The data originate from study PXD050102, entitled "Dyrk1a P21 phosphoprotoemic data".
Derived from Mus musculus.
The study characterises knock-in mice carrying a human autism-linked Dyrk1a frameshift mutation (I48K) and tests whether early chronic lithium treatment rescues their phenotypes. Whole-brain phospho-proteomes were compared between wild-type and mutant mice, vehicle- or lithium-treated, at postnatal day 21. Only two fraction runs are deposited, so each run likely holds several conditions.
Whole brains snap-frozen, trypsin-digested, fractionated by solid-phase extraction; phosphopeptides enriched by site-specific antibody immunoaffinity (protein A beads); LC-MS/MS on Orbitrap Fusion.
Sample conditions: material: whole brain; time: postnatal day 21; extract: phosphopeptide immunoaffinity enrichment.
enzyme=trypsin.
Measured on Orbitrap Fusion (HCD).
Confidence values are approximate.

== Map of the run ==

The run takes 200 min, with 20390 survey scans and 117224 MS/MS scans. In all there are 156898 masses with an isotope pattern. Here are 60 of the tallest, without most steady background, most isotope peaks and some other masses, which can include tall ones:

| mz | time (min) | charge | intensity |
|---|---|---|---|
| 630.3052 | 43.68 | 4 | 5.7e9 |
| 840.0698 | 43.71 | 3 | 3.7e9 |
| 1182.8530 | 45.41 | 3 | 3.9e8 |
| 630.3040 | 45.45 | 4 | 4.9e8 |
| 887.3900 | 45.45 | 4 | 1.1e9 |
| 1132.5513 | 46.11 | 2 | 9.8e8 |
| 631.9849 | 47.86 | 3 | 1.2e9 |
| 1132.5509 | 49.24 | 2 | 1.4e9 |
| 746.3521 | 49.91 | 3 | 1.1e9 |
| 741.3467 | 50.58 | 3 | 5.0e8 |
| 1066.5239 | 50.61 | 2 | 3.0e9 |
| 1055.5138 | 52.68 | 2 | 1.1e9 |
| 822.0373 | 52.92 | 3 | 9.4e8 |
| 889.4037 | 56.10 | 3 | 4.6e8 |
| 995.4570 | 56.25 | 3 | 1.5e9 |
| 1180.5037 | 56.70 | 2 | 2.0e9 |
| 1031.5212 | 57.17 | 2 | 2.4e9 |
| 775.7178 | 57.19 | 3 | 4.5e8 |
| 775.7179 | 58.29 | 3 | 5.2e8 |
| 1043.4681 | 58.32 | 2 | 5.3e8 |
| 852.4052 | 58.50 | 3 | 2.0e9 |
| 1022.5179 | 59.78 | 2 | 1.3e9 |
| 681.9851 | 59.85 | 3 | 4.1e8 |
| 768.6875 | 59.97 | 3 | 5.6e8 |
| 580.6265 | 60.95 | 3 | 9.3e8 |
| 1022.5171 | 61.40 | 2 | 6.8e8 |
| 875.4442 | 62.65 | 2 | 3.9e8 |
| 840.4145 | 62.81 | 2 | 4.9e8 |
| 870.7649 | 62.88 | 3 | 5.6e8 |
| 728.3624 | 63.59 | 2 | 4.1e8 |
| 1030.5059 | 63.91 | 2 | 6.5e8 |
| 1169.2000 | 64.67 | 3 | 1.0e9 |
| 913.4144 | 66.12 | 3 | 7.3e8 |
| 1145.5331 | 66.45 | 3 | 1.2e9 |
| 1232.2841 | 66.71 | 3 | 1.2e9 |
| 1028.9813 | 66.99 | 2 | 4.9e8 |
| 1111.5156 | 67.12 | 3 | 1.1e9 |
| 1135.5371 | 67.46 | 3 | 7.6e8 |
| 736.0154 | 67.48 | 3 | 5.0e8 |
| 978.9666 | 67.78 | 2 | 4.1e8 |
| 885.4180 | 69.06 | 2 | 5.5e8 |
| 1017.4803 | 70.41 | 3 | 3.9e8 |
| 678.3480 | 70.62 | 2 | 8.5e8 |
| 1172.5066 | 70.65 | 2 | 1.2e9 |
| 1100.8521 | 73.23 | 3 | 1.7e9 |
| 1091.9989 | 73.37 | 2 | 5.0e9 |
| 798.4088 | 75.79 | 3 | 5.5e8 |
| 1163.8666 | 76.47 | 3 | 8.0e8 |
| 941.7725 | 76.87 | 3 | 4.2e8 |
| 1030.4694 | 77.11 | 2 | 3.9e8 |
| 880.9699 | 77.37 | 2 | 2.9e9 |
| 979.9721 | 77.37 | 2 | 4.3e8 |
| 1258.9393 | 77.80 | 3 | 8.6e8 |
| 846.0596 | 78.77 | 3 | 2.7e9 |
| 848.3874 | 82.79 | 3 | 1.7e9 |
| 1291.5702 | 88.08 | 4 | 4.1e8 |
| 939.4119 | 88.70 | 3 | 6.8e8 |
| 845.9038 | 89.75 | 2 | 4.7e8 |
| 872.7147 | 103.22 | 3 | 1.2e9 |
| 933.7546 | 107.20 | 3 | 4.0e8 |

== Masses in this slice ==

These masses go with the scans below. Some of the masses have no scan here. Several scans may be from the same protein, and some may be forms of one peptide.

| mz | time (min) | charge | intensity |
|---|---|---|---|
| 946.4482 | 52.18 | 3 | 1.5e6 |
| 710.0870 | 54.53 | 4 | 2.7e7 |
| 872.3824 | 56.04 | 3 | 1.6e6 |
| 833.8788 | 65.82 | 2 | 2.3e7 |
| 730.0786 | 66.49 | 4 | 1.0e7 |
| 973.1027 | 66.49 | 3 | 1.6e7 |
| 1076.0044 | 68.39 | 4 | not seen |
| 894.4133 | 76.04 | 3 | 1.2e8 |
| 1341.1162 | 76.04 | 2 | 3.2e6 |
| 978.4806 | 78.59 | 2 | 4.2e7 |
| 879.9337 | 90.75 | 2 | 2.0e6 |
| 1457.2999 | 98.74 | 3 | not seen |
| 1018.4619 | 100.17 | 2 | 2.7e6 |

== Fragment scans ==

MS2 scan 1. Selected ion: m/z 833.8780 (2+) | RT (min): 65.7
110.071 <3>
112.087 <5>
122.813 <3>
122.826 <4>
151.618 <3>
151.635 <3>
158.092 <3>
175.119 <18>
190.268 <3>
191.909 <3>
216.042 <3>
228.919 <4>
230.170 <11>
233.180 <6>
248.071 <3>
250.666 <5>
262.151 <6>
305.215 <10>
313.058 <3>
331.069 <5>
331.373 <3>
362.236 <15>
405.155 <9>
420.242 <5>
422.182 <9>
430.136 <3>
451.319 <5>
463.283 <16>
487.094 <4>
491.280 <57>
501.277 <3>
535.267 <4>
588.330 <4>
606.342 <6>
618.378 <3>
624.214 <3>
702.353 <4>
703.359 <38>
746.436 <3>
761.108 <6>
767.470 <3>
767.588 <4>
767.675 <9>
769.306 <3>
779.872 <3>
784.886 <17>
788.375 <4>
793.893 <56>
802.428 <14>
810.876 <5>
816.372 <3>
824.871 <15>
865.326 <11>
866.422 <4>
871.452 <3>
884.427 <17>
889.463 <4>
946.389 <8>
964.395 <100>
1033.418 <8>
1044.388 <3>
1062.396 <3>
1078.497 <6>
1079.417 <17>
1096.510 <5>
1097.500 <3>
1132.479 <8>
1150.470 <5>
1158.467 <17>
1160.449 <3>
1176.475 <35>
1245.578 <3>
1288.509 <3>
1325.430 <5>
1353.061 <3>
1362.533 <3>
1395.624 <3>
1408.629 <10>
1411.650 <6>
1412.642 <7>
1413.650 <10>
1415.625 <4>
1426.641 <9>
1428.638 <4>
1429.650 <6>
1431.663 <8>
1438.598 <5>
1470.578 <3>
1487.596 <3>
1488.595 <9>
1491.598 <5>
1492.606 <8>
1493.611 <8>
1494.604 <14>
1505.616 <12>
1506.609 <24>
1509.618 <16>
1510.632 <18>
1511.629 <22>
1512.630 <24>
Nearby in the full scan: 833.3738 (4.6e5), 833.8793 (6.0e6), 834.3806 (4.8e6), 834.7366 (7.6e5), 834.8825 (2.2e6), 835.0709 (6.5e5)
Sequence: (tmtpro)-DSLT(ph)DTDIC(cam)SR (possible); (tmtpro)-DSLTDT(ph)DIC(cam)SR (unlikely); (tmtpro)-DS(ph)LTDTDIC(cam)SR (unlikely)
The fragments leave the site open.
Source protein: Protein FAM135B (Fam135b, Q9DAI6)
Ion assignments for the leading candidate:
112.087,Imm-R-NH3
158.092,y1-NH3
175.119,y1
262.151,y2
305.215,intact tag
405.155,y3-NH3
420.242,b1
422.182,y3
535.267,y4
784.886,parent-H3PO4++
824.871,parent-H2O++
1132.479,b7

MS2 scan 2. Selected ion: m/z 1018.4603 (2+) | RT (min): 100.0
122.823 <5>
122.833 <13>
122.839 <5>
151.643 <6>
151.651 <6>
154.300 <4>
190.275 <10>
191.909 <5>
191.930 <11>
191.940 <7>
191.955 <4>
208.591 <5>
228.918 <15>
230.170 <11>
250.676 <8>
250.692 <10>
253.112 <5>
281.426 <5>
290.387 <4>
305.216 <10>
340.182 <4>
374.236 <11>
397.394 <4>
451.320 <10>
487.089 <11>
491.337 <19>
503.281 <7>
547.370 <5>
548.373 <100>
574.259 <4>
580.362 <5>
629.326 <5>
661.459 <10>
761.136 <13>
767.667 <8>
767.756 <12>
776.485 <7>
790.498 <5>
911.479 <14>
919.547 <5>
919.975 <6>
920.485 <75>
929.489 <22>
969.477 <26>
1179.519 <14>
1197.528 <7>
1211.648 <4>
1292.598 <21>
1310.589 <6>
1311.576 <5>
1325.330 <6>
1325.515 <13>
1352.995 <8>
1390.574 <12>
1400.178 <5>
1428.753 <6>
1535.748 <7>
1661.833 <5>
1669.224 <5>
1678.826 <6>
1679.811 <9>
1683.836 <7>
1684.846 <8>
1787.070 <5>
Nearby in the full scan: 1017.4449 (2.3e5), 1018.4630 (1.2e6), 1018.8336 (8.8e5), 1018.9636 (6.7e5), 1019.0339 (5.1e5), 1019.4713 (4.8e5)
Sequence: (tmtpro)-S(ph)EGS(ph)EYEELPK(tmtpro) (likely); (tmtpro)-S(ph)EGS(ph)EYEEIPK(tmtpro) (unlikely)
Leucine and isoleucine cannot be told apart here.
Source protein: Protein PRRC2A (Prrc2a, Q7TSC1)
Ion assignments for the leading candidate:
305.216,intact tag
451.320,y1
503.281,b2-H3PO4
548.373,y2
661.459,y3
790.498,y4
919.547,y5
969.477,parent-H3PO4++
1211.648,y7
1390.574,b9-H3PO4

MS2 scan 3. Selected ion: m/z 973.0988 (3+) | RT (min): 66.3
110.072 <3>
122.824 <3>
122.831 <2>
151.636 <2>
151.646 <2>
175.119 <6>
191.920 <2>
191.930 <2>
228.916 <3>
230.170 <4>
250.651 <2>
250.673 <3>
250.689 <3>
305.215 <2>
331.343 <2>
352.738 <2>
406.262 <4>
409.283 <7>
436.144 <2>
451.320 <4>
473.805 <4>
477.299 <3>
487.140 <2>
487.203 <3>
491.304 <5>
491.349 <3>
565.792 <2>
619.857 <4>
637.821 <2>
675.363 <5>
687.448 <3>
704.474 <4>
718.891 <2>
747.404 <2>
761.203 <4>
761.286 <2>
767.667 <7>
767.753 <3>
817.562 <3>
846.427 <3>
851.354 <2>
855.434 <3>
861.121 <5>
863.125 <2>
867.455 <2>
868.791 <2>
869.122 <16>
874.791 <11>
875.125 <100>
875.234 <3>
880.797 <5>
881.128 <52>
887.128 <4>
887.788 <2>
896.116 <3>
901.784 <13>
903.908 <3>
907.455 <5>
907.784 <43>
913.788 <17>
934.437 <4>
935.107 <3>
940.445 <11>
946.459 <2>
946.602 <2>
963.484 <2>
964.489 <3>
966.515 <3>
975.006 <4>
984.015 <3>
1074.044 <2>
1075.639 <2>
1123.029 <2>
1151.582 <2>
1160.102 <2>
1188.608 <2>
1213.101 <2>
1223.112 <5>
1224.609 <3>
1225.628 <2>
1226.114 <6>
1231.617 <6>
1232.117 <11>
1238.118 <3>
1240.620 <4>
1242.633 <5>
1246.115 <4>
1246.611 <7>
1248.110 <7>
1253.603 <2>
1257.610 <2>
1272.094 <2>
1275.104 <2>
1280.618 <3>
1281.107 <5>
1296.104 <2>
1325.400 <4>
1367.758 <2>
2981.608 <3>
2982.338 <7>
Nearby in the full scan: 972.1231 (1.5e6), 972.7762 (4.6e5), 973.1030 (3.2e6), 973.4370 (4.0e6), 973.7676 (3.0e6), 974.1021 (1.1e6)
Sequence: (tmtpro)-TAS(ph)ET(ph)RSEGS(ph)EYEEIPK(tmtpro)R (possible); (tmtpro)-TAS(ph)ETRS(ph)EGS(ph)EYEEIPK(tmtpro)R (unlikely); (tmtpro)-TASET(ph)RS(ph)EGS(ph)EYEEIPK(tmtpro)R (unlikely)
The fragments leave the site open.
Source protein: Protein PRRC2A (Prrc2a, Q7TSC1)
Ion assignments for the leading candidate:
175.119,y1
305.215,intact tag
352.738,y3++
406.262,b1
409.283,y4++
473.805,y5++
477.299,b2
619.857,y7++
675.363,b4-H3PO4
687.448,y3-NH3
704.474,y3
718.891,y9-H3PO4++
747.404,y10-H3PO4++
817.562,y4
855.434,y12-H3PO4++
940.445,parent-H3PO4+++
946.602,y5
1075.639,y6
1367.758,y8

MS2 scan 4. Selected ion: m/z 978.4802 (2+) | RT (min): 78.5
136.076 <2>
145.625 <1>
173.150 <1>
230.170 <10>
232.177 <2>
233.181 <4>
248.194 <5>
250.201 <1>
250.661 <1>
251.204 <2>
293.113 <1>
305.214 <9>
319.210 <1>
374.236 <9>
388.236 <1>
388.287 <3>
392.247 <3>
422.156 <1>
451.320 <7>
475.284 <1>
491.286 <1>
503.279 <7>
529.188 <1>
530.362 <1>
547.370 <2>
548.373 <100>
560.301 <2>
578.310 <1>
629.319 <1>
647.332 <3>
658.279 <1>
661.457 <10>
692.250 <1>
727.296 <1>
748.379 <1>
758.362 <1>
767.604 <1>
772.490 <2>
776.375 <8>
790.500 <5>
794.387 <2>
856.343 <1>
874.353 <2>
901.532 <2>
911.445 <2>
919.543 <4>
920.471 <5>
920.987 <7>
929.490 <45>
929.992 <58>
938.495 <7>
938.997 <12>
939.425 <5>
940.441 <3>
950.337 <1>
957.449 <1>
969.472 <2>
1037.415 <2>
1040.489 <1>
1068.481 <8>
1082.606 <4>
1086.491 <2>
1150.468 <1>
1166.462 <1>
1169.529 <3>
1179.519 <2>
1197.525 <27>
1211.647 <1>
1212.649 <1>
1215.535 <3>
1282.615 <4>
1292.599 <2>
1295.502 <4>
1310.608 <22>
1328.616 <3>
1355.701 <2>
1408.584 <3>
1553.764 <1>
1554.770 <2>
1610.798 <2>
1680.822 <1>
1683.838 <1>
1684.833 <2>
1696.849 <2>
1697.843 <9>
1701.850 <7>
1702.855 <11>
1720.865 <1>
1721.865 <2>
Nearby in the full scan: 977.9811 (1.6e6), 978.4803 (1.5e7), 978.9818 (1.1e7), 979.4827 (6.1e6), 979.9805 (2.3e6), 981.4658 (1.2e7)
Sequence: (tmtpro)-S(ph)EGSEYEELPK(tmtpro) (likely); (tmtpro)-S(ph)EGSEYEEIPK(tmtpro) (unlikely)
Leucine and isoleucine cannot be told apart here.
Source protein: Protein PRRC2A (Prrc2a, Q7TSC1)
Ion assignments for the leading candidate:
136.076,Imm-Y
293.113,EY internal
305.214,intact tag
422.156,EYE internal
451.320,y1
503.279,b2-H3PO4
530.362,y2-H2O
548.373,y2
560.301,b3-H3PO4
647.332,b4-H3PO4
658.279,b3
661.457,y3
727.296,b4-H2O
772.490,y4-H2O
776.375,b5-H3PO4
790.500,y4
856.343,b5-H2O
874.353,b5
901.532,y5-H2O
919.543,y5
929.490,parent-H3PO4++
929.992,parent-H3PO4++ M+1
969.472,parent-H2O++
1037.415,b6
1068.481,b7-H3PO4
1082.606,y6
1166.462,b7
1197.525,b8-H3PO4
1211.647,y7
1212.649,y7 M+1
1295.502,b8
1310.608,b9-H3PO4
1355.701,y9
1408.584,b9

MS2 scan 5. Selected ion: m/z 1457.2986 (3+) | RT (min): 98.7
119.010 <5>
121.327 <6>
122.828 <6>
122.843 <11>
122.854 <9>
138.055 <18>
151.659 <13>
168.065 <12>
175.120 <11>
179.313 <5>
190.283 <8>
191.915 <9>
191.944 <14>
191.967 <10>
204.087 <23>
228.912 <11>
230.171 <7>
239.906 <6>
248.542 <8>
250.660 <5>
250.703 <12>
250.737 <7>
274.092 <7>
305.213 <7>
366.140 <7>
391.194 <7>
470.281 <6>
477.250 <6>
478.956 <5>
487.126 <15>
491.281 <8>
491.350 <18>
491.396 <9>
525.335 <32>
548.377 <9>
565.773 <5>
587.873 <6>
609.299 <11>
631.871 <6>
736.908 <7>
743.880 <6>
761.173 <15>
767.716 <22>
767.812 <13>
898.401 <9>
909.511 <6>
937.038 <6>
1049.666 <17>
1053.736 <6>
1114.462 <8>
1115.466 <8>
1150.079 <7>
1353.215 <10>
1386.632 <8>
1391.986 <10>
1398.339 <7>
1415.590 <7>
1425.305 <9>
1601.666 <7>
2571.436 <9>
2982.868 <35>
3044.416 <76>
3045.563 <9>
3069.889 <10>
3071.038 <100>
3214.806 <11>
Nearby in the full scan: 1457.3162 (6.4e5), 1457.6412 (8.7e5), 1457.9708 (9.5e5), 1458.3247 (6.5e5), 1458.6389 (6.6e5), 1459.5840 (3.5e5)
Sequence: (tmtpro)-TAAK(tmtpro)S(ph)PDLSNQNS(ph)DQANEEWETASESSDFASER (likely); (tmtpro)-TAAK(tmtpro)S(ph)PDLS(ph)NQNSDQANEEWETASESSDFASER (unlikely); (tmtpro)-T(ph)AAK(tmtpro)SPDLSNQNS(ph)DQANEEWETASESSDFASER (unlikely)
The fragments leave the site open.
Source protein: Protein PRRC2A (Prrc2a, Q7TSC1)
Ion assignments for the leading candidate:
175.120,y1
305.213,intact tag
391.194,y3
525.335,b5-H3PO4++
609.299,y5
736.908,b8++
898.401,y8
909.511,b12-H3PO4++
1049.666,b5-H3PO4
1114.462,y10
1115.466,y10 M+1
1150.079,b16-H3PO4++
1415.590,y13
1601.666,y14

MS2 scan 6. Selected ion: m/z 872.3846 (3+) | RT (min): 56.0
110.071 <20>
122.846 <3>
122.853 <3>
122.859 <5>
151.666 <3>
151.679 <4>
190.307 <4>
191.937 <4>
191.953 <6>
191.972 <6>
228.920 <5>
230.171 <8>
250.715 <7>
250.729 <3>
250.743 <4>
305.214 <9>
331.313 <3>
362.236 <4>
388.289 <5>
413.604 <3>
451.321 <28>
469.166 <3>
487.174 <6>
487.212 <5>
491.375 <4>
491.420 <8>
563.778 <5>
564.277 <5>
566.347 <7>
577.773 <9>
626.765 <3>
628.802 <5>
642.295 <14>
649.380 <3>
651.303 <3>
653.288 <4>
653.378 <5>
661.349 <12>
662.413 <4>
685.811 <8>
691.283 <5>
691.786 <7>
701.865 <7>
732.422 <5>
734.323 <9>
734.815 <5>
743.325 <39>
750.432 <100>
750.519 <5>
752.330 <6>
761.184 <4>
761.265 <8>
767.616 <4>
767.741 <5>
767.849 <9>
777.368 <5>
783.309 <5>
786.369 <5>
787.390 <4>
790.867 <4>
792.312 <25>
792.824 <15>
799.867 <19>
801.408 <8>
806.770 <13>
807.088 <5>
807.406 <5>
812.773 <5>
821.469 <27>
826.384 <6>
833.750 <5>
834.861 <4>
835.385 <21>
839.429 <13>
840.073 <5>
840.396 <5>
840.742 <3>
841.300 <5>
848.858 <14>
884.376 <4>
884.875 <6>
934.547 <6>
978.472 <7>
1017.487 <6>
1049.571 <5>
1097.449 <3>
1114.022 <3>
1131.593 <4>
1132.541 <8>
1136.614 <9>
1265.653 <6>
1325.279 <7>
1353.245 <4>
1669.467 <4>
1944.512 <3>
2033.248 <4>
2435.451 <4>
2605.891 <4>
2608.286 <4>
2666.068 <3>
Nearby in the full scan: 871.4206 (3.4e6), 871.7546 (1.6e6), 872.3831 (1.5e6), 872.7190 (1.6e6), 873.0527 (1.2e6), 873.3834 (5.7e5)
Sequence: (tmtpro)-GS(ph)ETGS(ph)ETHESDLAPSDK(tmtpro) (unlikely); (tmtpro)-GSET(ph)GS(ph)ETHESDLAPSDK(tmtpro) (unlikely); (tmtpro)-GSET(ph)GSET(ph)HESDLAPSDK(tmtpro) (unlikely); (tmtpro)-GS(ph)ETGSET(ph)HESDLAPSDK(tmtpro) (unlikely)
The fragments leave the site open.
Source protein: Protein PRRC2A (Prrc2a, Q7TSC1)
Ion assignments for the leading candidate:
110.071,Imm-H
305.214,intact tag
362.236,b1
451.321,y1
469.166,HESD internal
566.347,y2
626.765,b9-H3PO4++
653.378,y3
661.349,b4-H3PO4
691.283,b10-H3PO4++
691.786,b10-H3PO4++ M+1
701.865,y10++
732.422,y4-H2O
750.432,y4
792.312,b12-H3PO4++
821.469,y5
841.300,b12++
848.858,b13-H3PO4++
884.376,b14-H3PO4++
884.875,b14-H3PO4++ M+1
934.547,y6
1049.571,y7
1136.614,y8
1265.653,y9

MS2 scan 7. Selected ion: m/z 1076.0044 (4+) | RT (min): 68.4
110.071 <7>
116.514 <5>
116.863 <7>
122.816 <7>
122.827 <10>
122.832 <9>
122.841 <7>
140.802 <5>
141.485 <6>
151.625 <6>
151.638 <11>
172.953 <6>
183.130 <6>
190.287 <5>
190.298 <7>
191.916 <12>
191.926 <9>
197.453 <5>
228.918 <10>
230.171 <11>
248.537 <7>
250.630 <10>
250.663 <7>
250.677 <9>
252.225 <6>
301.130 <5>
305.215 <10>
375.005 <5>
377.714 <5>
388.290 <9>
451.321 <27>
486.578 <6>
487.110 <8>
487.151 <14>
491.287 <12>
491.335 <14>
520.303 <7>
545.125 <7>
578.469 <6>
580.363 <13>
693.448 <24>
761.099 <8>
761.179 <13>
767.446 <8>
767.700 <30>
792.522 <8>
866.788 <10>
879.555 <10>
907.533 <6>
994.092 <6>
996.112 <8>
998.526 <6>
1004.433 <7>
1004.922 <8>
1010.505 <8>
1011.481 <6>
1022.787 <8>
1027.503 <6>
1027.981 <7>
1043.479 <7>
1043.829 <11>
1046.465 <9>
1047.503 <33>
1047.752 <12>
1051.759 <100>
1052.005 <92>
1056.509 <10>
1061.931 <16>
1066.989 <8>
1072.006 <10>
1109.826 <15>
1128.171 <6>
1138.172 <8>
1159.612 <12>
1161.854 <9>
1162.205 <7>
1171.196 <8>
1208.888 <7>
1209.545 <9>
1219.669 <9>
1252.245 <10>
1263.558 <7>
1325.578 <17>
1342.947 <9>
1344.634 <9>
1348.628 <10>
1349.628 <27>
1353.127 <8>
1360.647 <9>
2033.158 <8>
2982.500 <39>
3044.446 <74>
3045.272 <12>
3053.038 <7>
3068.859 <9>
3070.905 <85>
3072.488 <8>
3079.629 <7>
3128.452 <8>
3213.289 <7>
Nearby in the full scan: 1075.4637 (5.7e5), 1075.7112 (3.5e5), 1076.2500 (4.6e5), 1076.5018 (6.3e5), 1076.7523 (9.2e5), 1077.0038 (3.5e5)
Sequence: (tmtpro)-EGEET(ph)EGSEEEDRENDK(tmtpro)AEETPNESVLEK(tmtpro) (possible); (tmtpro)-EGEETEGSEEEDRENDK(tmtpro)AEET(ph)PNESVLEK(tmtpro) (unlikely); (tmtpro)-EGEETEGS(ph)EEEDRENDK(tmtpro)AEETPNESVLEK(tmtpro) (unlikely)
The fragments leave the site open.
Source protein: Nuclear autoantigenic sperm protein (Nasp, Q99MD9)
Ion assignments for the leading candidate:
305.215,intact tag
451.321,y1
491.287,b2
580.363,y2
693.448,y3
792.522,y4
879.555,y5
1219.669,y8

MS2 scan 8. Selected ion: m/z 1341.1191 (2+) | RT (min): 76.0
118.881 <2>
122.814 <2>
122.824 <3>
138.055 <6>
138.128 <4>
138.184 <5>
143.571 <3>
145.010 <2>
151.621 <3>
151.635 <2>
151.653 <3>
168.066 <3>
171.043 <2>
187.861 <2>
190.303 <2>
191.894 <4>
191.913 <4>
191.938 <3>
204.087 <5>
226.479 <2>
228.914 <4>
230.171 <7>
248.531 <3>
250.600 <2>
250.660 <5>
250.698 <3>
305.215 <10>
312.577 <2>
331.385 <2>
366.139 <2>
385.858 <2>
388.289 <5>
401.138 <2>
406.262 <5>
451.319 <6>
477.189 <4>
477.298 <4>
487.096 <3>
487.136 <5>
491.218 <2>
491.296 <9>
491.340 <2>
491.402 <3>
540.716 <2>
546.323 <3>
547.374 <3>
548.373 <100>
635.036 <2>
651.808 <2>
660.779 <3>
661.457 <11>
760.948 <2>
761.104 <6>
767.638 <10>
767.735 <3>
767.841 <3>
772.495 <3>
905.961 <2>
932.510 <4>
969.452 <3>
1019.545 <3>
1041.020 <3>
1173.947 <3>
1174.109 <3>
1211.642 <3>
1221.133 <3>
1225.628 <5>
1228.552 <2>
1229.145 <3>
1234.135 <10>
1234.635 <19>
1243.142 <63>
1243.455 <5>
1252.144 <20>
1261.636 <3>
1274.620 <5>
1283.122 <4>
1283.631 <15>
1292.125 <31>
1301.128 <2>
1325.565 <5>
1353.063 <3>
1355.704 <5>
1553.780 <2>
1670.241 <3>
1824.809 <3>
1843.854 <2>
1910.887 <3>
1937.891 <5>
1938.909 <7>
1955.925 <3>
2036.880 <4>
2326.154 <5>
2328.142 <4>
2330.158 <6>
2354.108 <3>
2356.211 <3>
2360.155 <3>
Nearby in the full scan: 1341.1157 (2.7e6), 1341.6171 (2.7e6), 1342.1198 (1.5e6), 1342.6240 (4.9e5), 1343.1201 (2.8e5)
Sequence: (tmtpro)-TAS(ph)ETRS(ph)EGSEYEEIPK(tmtpro) (likely); (tmtpro)-TAS(ph)ETRSEGS(ph)EYEEIPK(tmtpro) (unlikely)
The fragments leave the site open.
Source protein: Protein PRRC2A (Prrc2a, Q7TSC1)
Ion assignments for the leading candidate:
305.215,intact tag
406.262,b1
451.319,y1
477.298,b2
546.323,b3-H3PO4
548.373,y2
661.457,y3
772.495,y4-H2O
905.961,y13-H3PO4++
932.510,b6-H3PO4
1211.642,y7
1228.552,b8-H3PO4
1292.125,parent-H3PO4++
1355.704,y9

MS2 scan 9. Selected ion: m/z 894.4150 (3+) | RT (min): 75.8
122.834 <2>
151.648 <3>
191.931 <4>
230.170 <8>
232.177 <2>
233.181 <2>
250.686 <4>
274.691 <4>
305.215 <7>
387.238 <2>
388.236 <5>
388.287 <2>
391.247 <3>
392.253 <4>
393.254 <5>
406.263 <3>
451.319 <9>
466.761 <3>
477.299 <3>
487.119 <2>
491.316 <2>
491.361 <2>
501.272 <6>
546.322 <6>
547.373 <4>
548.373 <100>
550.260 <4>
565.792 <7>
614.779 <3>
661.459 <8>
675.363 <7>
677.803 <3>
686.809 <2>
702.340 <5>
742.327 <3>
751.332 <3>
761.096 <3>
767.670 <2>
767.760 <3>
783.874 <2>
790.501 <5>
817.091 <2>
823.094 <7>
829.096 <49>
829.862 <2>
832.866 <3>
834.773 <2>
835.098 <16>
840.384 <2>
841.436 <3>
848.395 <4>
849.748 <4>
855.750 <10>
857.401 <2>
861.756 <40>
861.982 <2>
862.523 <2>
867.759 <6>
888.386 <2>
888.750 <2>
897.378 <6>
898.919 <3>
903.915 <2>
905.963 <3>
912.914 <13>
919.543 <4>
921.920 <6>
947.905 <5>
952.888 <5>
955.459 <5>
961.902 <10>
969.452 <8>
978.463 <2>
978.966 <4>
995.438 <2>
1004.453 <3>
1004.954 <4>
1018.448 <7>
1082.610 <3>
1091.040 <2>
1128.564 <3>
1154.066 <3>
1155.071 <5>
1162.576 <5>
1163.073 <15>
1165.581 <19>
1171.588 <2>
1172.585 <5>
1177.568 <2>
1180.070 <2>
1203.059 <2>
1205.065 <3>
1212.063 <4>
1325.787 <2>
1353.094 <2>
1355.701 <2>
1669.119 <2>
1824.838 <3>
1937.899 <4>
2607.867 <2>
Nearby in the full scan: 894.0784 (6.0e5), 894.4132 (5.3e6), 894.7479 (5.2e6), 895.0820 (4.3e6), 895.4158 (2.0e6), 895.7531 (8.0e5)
Sequence: (tmtpro)-TAS(ph)ETRS(ph)EGSEYEEIPK(tmtpro) (probable)
Source protein: Protein PRRC2A (Prrc2a, Q7TSC1)
Ion assignments:
274.691,y2++
305.215,intact tag
387.238,y4-NH3++
406.263,b1
451.319,y1
466.761,b6-H3PO4++
477.299,b2
546.322,b3-H3PO4
548.373,y2
550.260,b7-H3PO4++
614.779,b8-H3PO4++
661.459,y3
675.363,b4-H3PO4
686.809,b10-H3PO4++
751.332,b11-H3PO4++
790.501,y4
832.866,b12-H3PO4++
861.756,parent-H3PO4+++
897.378,b13-H3PO4++
905.963,y13-H3PO4++
919.543,y5
961.902,b14-H3PO4++
1018.448,b15-H3PO4++
1082.610,y6
1355.701,y9

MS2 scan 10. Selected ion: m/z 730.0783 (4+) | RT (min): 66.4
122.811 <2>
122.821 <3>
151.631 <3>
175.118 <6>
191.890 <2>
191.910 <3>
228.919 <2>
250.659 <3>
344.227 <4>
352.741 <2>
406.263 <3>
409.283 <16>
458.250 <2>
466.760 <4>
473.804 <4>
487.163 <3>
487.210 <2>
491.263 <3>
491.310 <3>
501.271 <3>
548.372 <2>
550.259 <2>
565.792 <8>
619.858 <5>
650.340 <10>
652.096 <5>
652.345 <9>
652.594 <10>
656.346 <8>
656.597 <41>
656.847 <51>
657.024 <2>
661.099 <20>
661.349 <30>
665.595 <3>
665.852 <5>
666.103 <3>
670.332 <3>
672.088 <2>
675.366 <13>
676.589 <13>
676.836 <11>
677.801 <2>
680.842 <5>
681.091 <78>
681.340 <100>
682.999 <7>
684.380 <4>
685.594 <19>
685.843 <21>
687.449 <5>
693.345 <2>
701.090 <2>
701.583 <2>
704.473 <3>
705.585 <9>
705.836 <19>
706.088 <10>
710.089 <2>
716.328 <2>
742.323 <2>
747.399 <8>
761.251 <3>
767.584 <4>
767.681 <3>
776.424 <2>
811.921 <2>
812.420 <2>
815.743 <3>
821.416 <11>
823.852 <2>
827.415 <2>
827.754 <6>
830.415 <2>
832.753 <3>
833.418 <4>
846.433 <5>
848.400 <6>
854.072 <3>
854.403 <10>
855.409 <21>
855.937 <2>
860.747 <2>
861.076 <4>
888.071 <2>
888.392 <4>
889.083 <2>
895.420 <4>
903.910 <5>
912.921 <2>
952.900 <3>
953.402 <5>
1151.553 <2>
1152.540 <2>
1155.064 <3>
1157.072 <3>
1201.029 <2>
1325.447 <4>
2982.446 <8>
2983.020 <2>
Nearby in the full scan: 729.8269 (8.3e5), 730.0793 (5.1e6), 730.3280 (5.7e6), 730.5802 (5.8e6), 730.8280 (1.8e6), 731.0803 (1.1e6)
Sequence: (tmtpro)-TAS(ph)ETRS(ph)EGS(ph)EYEEIPK(tmtpro)R (likely); (tmtpro)-TASET(ph)RS(ph)EGS(ph)EYEEIPK(tmtpro)R (unlikely)
The fragments leave the site open.
Source protein: Protein PRRC2A (Prrc2a, Q7TSC1)
Ion assignments for the leading candidate:
175.118,y1
344.227,y3-NH3++
352.741,y3++
406.263,b1
409.283,y4++
466.760,b6-H3PO4++
473.804,y5++
550.259,b7-H3PO4++
619.858,y7++
675.366,b4-H3PO4
684.380,y8++
687.449,y3-NH3
704.473,y3
705.585,parent-H3PO4++++
705.836,parent-H3PO4++++ M+1
706.088,parent-H3PO4++++ M+2
747.399,y10-H3PO4++
811.921,y11-H3PO4++
812.420,y11-H3PO4++ M+1
895.420,y12-H3PO4++

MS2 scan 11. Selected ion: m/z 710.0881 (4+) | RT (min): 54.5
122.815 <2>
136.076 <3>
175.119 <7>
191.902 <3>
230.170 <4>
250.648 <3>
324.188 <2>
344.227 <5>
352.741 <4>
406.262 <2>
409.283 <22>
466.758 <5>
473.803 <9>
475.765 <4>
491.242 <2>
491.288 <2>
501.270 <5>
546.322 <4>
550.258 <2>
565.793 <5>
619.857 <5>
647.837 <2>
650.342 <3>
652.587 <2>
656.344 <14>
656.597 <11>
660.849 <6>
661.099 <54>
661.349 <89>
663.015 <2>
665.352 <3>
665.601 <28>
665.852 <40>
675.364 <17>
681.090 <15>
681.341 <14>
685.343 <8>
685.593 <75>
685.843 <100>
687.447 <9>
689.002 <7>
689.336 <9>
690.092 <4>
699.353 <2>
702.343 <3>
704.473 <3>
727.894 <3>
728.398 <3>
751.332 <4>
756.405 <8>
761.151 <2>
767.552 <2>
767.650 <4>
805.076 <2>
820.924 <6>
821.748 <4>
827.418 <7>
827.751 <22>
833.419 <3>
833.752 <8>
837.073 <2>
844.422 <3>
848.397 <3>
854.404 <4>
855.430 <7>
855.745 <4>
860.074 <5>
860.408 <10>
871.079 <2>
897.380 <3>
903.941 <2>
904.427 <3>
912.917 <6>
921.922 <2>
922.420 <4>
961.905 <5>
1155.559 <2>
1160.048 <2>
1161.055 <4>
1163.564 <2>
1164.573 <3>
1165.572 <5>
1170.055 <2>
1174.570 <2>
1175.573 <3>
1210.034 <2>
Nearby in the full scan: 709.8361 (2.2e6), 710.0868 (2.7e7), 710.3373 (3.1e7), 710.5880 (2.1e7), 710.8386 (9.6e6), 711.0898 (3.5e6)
Compared with scan 9, the neutral mass is about 156.10 Da heavier. Recurring here: that scan's b1. Shifted by that mass, divided by the ion's charge: that scan's y2 to 704.473 (y3 here), y2++ to 352.741 (y3++ here).
Sequence: (tmtpro)-TAS(ph)ETRS(ph)EGSEYEEIPK(tmtpro)R (likely); (tmtpro)-TASET(ph)RS(ph)EGSEYEEIPK(tmtpro)R (unlikely); (tmtpro)-T(ph)ASETRS(ph)EGSEYEEIPK(tmtpro)R (unlikely)
The fragments leave the site open.
Source protein: Protein PRRC2A (Prrc2a, Q7TSC1)
Ion assignments for the leading candidate:
136.076,Imm-Y
175.119,y1
344.227,y3-NH3++
352.741,y3++
406.262,b1
409.283,y4++
466.758,b6-H3PO4++
473.803,y5++
546.322,b3-H3PO4
550.258,b7-H3PO4++
619.857,y7++
675.364,b4-H3PO4
685.593,parent-H3PO4++++
685.843,parent-H3PO4++++ M+1
687.447,y3-NH3
689.002,y14+++
689.336,y14+++ M+1
704.473,y3
727.894,y9++
728.398,y9++ M+1
751.332,b11-H3PO4++
756.405,y10++
820.924,y11++
855.430,y12-H3PO4++
897.380,b13-H3PO4++
904.427,y12++
961.905,b14-H3PO4++

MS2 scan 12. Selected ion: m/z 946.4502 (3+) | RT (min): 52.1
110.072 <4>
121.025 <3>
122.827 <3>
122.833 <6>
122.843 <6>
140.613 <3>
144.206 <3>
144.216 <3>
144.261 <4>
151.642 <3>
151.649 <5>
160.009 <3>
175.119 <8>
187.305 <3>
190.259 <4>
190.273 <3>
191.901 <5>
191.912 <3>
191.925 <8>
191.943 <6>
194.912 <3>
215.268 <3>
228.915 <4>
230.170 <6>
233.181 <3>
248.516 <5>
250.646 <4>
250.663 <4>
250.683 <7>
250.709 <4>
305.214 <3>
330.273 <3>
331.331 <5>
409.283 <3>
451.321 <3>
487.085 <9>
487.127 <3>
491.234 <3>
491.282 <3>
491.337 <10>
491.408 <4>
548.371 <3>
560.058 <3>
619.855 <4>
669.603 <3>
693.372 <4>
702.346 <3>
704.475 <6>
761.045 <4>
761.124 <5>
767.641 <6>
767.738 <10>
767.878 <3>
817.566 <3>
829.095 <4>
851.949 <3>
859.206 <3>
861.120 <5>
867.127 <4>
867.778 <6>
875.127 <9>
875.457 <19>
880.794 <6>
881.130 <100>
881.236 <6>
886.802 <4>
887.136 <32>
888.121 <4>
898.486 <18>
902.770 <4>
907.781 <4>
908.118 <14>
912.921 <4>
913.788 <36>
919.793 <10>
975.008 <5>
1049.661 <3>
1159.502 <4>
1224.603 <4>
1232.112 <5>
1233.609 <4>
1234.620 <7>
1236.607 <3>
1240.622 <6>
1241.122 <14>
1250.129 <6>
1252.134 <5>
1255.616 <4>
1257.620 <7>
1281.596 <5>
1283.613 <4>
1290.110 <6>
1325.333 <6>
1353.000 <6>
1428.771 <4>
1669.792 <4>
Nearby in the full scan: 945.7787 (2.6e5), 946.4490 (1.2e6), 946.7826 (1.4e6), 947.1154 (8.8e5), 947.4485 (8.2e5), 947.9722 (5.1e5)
Sequence: (tmtpro)-TASETRS(ph)EGS(ph)EYEEIPK(tmtpro)R (unlikely); (tmtpro)-TASETRS(ph)EGSEY(ph)EEIPK(tmtpro)R (unlikely); (tmtpro)-TASET(ph)RSEGS(ph)EYEEIPK(tmtpro)R (unlikely); (tmtpro)-TASET(ph)RSEGSEY(ph)EEIPK(tmtpro)R (unlikely)
The fragments leave the site open.
Source protein: Protein PRRC2A (Prrc2a, Q7TSC1), if the peptide is right
Ion assignments for the leading candidate:
175.119,y1
305.214,intact tag
409.283,y4++
619.855,y7++
693.372,b4
704.475,y3
767.878,y9++
817.566,y4
913.788,parent-H3PO4+++

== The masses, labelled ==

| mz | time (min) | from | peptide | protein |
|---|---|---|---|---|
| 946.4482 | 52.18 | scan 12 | (tmtpro)-TASETRS(ph)EGS(ph)EYEEIPK(tmtpro)R (only a guess) | Prrc2a, if the peptide is right |
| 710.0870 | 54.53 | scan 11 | (tmtpro)-TAS(ph)ETRS(ph)EGSEYEEIPK(tmtpro)R (site uncertain) | Prrc2a |
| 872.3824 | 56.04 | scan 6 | (tmtpro)-GS(ph)ETGS(ph)ETHESDLAPSDK(tmtpro) (site uncertain) | Prrc2a |
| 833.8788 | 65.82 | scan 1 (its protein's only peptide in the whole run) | (tmtpro)-DSLT(ph)DTDIC(cam)SR (site uncertain) | Fam135b (rests on one peptide) |
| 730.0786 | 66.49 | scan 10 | (tmtpro)-TAS(ph)ETRS(ph)EGS(ph)EYEEIPK(tmtpro)R (site uncertain) | Prrc2a |
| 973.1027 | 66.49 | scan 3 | (tmtpro)-TAS(ph)ET(ph)RSEGS(ph)EYEEIPK(tmtpro)R (site uncertain) | Prrc2a |
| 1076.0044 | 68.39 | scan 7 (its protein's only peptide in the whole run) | (tmtpro)-EGEET(ph)EGSEEEDRENDK(tmtpro)AEETPNESVLEK(tmtpro) (site uncertain) | Nasp (rests on one peptide) |
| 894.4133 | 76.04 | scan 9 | (tmtpro)-TAS(ph)ETRS(ph)EGSEYEEIPK(tmtpro) | Prrc2a |
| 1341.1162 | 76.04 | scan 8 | (tmtpro)-TAS(ph)ETRS(ph)EGSEYEEIPK(tmtpro) (site uncertain) | Prrc2a |
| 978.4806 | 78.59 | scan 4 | (tmtpro)-S(ph)EGSEYEELPK(tmtpro) (I or L uncertain) | Prrc2a |
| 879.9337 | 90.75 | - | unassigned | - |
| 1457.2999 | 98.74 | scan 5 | (tmtpro)-TAAK(tmtpro)S(ph)PDLSNQNS(ph)DQANEEWETASESSDFASER (site uncertain) | Prrc2a |
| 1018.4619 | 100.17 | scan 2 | (tmtpro)-S(ph)EGS(ph)EYEELPK(tmtpro) (I or L uncertain) | Prrc2a |

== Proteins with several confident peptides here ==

- Scans 2, 3, 4, 5, 6, 8, 9, 10 and 11: 5 peptides of Protein PRRC2A (Prrc2a, Q7TSC1). These scans cover residues 1081-1098, 1103-1120 and 1298-1330 of its 2158 residues. Scan 12 may belong here too.